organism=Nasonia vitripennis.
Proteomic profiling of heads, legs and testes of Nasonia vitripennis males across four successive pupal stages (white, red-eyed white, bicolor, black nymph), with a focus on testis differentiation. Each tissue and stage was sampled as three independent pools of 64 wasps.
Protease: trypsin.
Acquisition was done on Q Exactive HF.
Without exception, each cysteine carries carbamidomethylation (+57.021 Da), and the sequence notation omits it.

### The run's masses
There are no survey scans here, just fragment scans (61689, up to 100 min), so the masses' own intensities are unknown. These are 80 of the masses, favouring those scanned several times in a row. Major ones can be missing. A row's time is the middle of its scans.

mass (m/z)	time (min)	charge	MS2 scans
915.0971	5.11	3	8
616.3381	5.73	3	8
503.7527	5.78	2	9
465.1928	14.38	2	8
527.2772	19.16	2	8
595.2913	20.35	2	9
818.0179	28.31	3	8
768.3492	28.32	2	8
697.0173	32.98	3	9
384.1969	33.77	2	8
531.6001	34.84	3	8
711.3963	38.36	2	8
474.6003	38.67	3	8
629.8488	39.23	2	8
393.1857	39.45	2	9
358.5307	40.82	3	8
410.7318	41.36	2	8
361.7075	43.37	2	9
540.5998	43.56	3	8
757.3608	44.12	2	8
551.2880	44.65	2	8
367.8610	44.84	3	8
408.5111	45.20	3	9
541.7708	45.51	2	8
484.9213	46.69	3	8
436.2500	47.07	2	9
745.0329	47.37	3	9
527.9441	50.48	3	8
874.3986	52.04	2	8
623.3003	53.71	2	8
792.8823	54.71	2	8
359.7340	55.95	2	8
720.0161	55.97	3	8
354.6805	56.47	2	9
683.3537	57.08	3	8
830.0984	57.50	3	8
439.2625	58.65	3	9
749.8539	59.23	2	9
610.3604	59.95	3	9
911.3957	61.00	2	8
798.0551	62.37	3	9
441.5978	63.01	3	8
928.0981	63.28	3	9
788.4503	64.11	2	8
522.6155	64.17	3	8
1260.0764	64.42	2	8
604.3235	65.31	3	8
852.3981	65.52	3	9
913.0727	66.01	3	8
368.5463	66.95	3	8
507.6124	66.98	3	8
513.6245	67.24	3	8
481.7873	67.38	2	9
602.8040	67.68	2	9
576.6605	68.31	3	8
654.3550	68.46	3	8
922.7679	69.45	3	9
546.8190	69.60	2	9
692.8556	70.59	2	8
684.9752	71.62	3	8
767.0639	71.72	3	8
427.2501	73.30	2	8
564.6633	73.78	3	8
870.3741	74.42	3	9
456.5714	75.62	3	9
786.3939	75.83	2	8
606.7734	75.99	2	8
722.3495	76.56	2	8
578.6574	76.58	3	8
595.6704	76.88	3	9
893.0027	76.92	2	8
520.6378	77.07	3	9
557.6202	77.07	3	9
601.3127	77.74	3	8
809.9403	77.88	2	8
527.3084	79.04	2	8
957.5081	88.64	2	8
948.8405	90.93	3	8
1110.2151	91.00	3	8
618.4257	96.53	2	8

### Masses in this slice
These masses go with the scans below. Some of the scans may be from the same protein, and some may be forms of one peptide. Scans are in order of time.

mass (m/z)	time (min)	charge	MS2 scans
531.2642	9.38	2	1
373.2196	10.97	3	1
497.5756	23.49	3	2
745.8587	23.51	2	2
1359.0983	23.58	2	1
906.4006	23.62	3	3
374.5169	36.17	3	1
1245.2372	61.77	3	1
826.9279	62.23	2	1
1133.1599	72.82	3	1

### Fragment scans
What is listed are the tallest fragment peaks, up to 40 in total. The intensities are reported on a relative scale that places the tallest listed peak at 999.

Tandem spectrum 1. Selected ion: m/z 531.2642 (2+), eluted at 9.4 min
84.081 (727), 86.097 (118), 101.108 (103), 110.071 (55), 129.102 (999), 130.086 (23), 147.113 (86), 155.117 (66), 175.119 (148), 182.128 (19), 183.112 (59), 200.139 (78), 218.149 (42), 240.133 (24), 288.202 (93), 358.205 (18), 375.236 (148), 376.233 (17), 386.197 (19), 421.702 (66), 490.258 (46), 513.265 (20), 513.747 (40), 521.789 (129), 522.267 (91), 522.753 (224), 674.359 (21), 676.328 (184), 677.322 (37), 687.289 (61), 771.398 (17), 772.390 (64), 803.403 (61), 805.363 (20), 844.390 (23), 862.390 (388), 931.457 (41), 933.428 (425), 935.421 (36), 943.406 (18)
Fragment ions: [(175.119, "y1 +R"), (375.236, "y3 +LS"), (490.258, "y4 +D"), (676.328, "y6 +GE"), (805.363, "y7 +E"), (862.390, "y8 +G"), (933.428, "y9 +A"), (200.139, "b2 +KA"), (386.197, "b4 +GE"), (687.289, "b7 +GED"), (358.205, "y3-NH3"), (844.390, "y8-H2O"), (182.128, "b2-H2O"), (183.112, "b2-NH3"), (240.133, "b3-NH3"), (101.108, "a1"), (522.267, "prec-H2O++"), (522.753, "prec-NH3++"), (84.081, "Imm-K-NH3"), (86.097, "Imm-L/I")]
ID: KAGEGEDLSR, probability 0.99
From: Hyaluronan/mRNA-binding protein domain-containing protein (A0A7M7QJ52)

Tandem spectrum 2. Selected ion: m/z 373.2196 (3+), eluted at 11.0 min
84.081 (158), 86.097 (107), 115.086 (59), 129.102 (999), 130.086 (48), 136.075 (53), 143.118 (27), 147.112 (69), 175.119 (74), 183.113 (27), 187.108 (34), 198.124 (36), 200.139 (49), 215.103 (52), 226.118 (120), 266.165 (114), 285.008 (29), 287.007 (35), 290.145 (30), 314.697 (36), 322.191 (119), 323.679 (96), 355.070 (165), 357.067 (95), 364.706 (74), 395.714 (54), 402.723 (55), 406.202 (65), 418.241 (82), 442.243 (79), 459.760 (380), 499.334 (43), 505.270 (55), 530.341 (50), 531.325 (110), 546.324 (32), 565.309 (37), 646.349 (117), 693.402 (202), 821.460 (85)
Fragment ions: [(147.112, "y1 +K"), (530.341, "y4 +NLR"), (693.402, "y5 +Y"), (821.460, "y6 +Q"), (459.760, "y7++ +P"), (200.139, "b2 +AK"), (129.102, "y1-H2O"), (130.086, "y1-NH3"), (402.723, "y6-NH3++"), (183.113, "b2-NH3"), (84.081, "Imm-K-NH3"), (86.097, "Imm-L/I"), (136.075, "Imm-Y")]
ID: AKPQYNLRK, probability 0.99
From: Hyaluronan/mRNA-binding protein domain-containing protein (A0A7M7QJ52)

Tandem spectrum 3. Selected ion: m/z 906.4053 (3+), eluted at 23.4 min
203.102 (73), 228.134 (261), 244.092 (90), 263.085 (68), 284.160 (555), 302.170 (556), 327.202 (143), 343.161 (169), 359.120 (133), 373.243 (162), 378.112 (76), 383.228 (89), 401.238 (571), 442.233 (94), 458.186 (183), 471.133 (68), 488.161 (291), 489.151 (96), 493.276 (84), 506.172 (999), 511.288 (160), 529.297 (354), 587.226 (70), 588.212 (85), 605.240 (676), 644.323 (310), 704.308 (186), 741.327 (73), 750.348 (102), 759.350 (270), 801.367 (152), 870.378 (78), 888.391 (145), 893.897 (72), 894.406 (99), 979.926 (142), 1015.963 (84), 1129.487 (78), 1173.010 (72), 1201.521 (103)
Fragment ions: [(704.308, "y6"), (801.367, "y7 +P"), (750.348, "y14++"), (893.897, "y17++ +GTE"), (979.926, "y19++ +GD"), (1129.487, "y23++"), (1173.010, "y24++ +S"), (1201.521, "y25++ +G"), (741.327, "b9-H2O"), (894.406, "y17++ isotope")]
ID: ESVGSGGNAGDGTEGGPTEEKPAEEEAR, probability 0.90
From: Hyaluronan/mRNA-binding protein domain-containing protein (A0A7M7QJ52)

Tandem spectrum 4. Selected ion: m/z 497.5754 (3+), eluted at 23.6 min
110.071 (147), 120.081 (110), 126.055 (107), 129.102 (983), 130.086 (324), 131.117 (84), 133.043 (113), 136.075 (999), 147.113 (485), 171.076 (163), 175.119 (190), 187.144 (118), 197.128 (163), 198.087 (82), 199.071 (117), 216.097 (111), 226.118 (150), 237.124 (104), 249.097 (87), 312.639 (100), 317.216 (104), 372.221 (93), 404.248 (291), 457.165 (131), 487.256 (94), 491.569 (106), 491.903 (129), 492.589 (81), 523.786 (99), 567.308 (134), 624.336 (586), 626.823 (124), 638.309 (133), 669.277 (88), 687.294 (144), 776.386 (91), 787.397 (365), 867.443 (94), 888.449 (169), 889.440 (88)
Fragment ions: [(147.113, "y1 +K"), (317.216, "y3 +GI"), (404.248, "y4 +S"), (567.308, "y5 +Y"), (624.336, "y6 +G"), (787.397, "y7 +Y"), (888.449, "y8 +T"), (638.309, "y12++"), (216.097, "b2 +QS"), (129.102, "y1-H2O"), (130.086, "y1-NH3"), (198.087, "b2-H2O"), (199.071, "b2-NH3"), (457.165, "b5-H2O"), (687.294, "b7-NH3"), (491.569, "prec-H2O+++"), (491.903, "prec-NH3+++"), (136.075, "Imm-Y")]
ID: QSGSDKTYGYSGIK, probability 0.99
From: Hyaluronan/mRNA-binding protein domain-containing protein (A0A7M7QJ52)

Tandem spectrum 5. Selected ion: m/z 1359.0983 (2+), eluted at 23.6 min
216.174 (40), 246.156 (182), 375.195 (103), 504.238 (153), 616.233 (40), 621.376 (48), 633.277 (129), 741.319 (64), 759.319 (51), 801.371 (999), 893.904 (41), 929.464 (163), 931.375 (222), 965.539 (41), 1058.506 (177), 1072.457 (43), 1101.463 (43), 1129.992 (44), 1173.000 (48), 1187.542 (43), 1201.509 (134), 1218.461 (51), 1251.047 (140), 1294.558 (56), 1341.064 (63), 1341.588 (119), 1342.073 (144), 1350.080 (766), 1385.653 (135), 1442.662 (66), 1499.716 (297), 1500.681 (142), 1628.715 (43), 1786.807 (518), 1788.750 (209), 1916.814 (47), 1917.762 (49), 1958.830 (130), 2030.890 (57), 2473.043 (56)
Same neutral mass as scan 3, in a different charge state and at about the same time. Shared peaks include scan 3's y7, y17++, y24++ and y25++.
Fragment ions: [(246.156, "y2 +AR"), (375.195, "y3 +E"), (504.238, "y4 +E"), (633.277, "y5 +E"), (801.371, "y7 +PA"), (929.464, "y8 +K"), (1058.506, "y9 +E"), (1187.542, "y10 +E"), (1385.653, "y12 +PT"), (1442.662, "y13 +G"), (1499.716, "y14 +G"), (1628.715, "y15 +E"), (1786.807, "y17 +GT"), (893.904, "y17++"), (1958.830, "y19 +GD"), (1072.457, "y21++ +NA"), (1173.000, "y24++ +SGG"), (1201.509, "y25++ +G"), (1251.047, "y26++ +V"), (1294.558, "y27++ +S"), (759.319, "b9"), (931.375, "b11 +GD"), (1218.461, "b14 +GTE"), (1788.750, "b20"), (1916.814, "b21 +K"), (741.319, "b9-H2O"), (1350.080, "prec-H2O++")]
ID: ESVGSGGNAGDGTEGGPTEEKPAEEEAR, probability 0.99
From: Hyaluronan/mRNA-binding protein domain-containing protein (A0A7M7QJ52)

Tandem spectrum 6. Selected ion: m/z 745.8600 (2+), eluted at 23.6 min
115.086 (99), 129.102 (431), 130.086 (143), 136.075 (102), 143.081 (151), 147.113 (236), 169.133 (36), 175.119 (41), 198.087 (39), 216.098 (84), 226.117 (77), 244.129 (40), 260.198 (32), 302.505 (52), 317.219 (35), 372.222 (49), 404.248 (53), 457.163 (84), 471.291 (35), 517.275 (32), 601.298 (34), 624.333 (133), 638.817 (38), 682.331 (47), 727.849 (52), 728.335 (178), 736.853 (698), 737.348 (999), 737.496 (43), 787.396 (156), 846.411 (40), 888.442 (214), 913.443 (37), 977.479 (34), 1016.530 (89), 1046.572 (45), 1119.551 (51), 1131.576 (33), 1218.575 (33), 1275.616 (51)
The same neutral mass as scan 4, at another charge and at about the same time. Recurring here: scan 4's b2, y1, y3, y4, y6, y7 and y8.
Fragment ions: [(147.113, "y1 +K"), (260.198, "y2 +I"), (317.219, "y3 +G"), (404.248, "y4 +S"), (624.333, "y6 +GY"), (787.396, "y7 +Y"), (888.442, "y8 +T"), (1016.530, "y9 +K"), (1131.576, "y10 +D"), (1275.616, "y12 +GS"), (216.098, "b2 +QS"), (129.102, "y1-H2O"), (130.086, "y1-NH3"), (198.087, "b2-H2O"), (457.163, "b5-H2O"), (736.853, "prec-H2O++"), (737.348, "prec-NH3++"), (244.129, "DK internal"), (136.075, "Imm-Y")]
ID: QSGSDKTYGYSGIK, probability 0.99
From: Hyaluronan/mRNA-binding protein domain-containing protein (A0A7M7QJ52)

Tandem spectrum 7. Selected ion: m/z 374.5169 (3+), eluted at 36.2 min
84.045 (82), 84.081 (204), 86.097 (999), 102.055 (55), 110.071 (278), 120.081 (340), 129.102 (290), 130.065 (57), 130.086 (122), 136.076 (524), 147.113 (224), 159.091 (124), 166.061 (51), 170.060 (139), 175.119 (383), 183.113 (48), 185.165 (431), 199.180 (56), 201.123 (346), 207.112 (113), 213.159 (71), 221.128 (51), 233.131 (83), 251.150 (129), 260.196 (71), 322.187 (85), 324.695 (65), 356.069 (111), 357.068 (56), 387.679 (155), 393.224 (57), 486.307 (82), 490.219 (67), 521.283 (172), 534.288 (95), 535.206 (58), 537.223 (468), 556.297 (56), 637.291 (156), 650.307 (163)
Fragment ions: [(175.119, "y1 +R"), (490.219, "y4 +AED"), (637.291, "y5 +F"), (387.679, "y6++ +H"), (207.112, "a2"), (251.150, "LH internal"), (84.045, "Imm-E-H2O"), (86.097, "Imm-L/I"), (102.055, "Imm-E"), (110.071, "Imm-H"), (120.081, "Imm-F"), (136.076, "Imm-Y")]
ID: AYLHFAEDR, probability 0.80 or none of these, probability 0.20
From: Uncharacterized protein (107981683, A0A7M7ITP9), if the peptide is right

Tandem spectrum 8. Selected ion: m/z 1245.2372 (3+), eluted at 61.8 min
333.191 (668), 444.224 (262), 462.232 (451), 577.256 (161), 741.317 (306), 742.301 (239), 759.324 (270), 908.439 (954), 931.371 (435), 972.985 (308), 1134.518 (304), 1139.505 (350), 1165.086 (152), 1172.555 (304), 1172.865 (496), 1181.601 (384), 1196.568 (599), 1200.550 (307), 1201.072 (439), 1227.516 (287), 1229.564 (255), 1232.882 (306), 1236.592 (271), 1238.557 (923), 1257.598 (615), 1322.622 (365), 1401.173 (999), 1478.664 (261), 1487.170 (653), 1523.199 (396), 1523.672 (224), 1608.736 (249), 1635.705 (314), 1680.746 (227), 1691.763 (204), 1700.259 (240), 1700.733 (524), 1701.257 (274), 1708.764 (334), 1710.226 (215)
Fragment ions: [(333.191, "y2 +WK"), (462.232, "y3 +E"), (577.256, "y4 +D"), (908.439, "y15++"), (1257.598, "y22++"), (1487.170, "y27++"), (1708.764, "y33++"), (1139.505, "y33+++"), (759.324, "b9"), (931.371, "b11 +GD"), (1700.259, "b34++"), (444.224, "y3-H2O"), (1478.664, "y27-NH3++"), (741.317, "b9-H2O"), (742.301, "b9-NH3"), (1227.516, "b26-H2O++"), (1238.557, "prec-H2O+++")]
ID: ESVGSGGNAGDGTEGGPTEEKPAEEEARELTLDEWK selected as M+2, probability 0.60 or none of these, probability 0.40
From: Hyaluronan/mRNA-binding protein domain-containing protein (A0A7M7QJ52), if the peptide is right

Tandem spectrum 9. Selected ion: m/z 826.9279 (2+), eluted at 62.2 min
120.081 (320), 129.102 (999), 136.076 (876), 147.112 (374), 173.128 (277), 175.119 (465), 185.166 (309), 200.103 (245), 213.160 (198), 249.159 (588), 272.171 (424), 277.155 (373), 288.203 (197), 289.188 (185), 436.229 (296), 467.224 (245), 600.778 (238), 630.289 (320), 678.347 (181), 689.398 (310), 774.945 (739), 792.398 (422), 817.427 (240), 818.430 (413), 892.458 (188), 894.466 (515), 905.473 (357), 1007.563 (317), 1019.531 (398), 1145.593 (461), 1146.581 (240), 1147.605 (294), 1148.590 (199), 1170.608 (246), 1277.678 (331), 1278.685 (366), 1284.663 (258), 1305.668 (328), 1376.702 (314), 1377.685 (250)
Fragment ions: [(175.119, "y1 +R"), (436.229, "y3 +NF"), (678.347, "y5 +EI"), (792.398, "y6 +N"), (905.473, "y7 +L"), (1019.531, "y8 +N"), (1147.605, "y9 +Q"), (1305.668, "y11 +GT"), (1376.702, "y12 +A"), (277.155, "b2 +IY"), (249.159, "a2"), (120.081, "Imm-F"), (136.076, "Imm-Y")]
ID: IYAGTQNLNEINFR, probability 0.90
From: Bee-milk protein (A0A7M6W5N4)
Another precursor seems to contribute: QAGLNYINYSQIAAK (2+), giving y1 147.112, b2 200.103, y3 289.188, y8 894.466, y10 1170.608, y11 1284.663

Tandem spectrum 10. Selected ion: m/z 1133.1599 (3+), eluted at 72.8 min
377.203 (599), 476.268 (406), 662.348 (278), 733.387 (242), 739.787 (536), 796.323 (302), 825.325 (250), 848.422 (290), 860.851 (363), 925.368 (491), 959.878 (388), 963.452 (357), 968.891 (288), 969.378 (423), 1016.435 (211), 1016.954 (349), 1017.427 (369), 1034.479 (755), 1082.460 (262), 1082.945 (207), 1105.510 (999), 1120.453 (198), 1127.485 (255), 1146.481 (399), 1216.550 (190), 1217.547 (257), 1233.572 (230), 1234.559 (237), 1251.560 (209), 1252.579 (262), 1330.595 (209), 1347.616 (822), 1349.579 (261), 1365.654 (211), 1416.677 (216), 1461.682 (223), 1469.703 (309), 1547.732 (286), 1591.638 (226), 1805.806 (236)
Fragment ions: [(377.203, "y3 +TEK"), (476.268, "y4 +V"), (662.348, "y5 +W"), (733.387, "y6 +A"), (848.422, "y7 +D"), (963.452, "y8 +D"), (1034.479, "y9 +A"), (1105.510, "y10 +A"), (1233.572, "y11 +Q"), (1347.616, "y12 +N"), (1547.732, "y14 +SL"), (1805.806, "y16 +EE"), (825.325, "b8"), (1120.453, "b11 +GTH"), (739.787, "b14++ +NDE"), (1591.638, "b15 +I"), (796.323, "b15++"), (860.851, "b16++ +E"), (925.368, "b17++ +E"), (968.891, "b18++ +S"), (1082.460, "b20++ +LN"), (1146.481, "b21++ +Q"), (1216.550, "y11-NH3"), (1330.595, "y12-NH3"), (959.878, "b18-H2O++"), (1016.435, "b19-H2O++"), (1217.547, "y11-NH3 isotope")]
ID: DGAGSHNWGTHNDEIEESLNQAADDAWVTEK selected as M+1, probability 0.99
From: Hyaluronan/mRNA-binding protein domain-containing protein (A0A7M7QJ52)

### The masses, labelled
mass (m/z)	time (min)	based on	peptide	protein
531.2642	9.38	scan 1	KAGEGEDLSR	Hyaluronan/mRNA-binding protein domain-containing protein (A0A7M7QJ52)
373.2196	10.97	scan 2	AKPQYNLRK	Hyaluronan/mRNA-binding protein domain-containing protein (A0A7M7QJ52)
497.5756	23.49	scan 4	QSGSDKTYGYSGIK	Hyaluronan/mRNA-binding protein domain-containing protein (A0A7M7QJ52)
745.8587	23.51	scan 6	QSGSDKTYGYSGIK	Hyaluronan/mRNA-binding protein domain-containing protein (A0A7M7QJ52)
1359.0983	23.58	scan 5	ESVGSGGNAGDGTEGGPTEEKPAEEEAR	Hyaluronan/mRNA-binding protein domain-containing protein (A0A7M7QJ52)
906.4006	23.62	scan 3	ESVGSGGNAGDGTEGGPTEEKPAEEEAR	Hyaluronan/mRNA-binding protein domain-containing protein (A0A7M7QJ52)
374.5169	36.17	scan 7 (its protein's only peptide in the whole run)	AYLHFAEDR (uncertain)	Uncharacterized protein (A0A7M7ITP9), if the peptide is right (rests on one peptide)
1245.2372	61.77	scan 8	ESVGSGGNAGDGTEGGPTEEKPAEEEARELTLDEWK selected as M+2 (uncertain)	Hyaluronan/mRNA-binding protein domain-containing protein (A0A7M7QJ52), if the peptide is right
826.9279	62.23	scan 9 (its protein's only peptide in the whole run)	IYAGTQNLNEINFR	Bee-milk protein (A0A7M6W5N4) (rests on one peptide)
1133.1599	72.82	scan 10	DGAGSHNWGTHNDEIEESLNQAADDAWVTEK selected as M+1	Hyaluronan/mRNA-binding protein domain-containing protein (A0A7M7QJ52)

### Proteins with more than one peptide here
- Scans 1, 2, 3, 4, 5, 6 and 10: 5 peptides of Hyaluronan/mRNA-binding protein domain-containing protein (A0A7M7QJ52). These scans cover residues 218-231, 237-267, 281-308 and 323-340 of its 462 residues. Scan 8 may belong here too.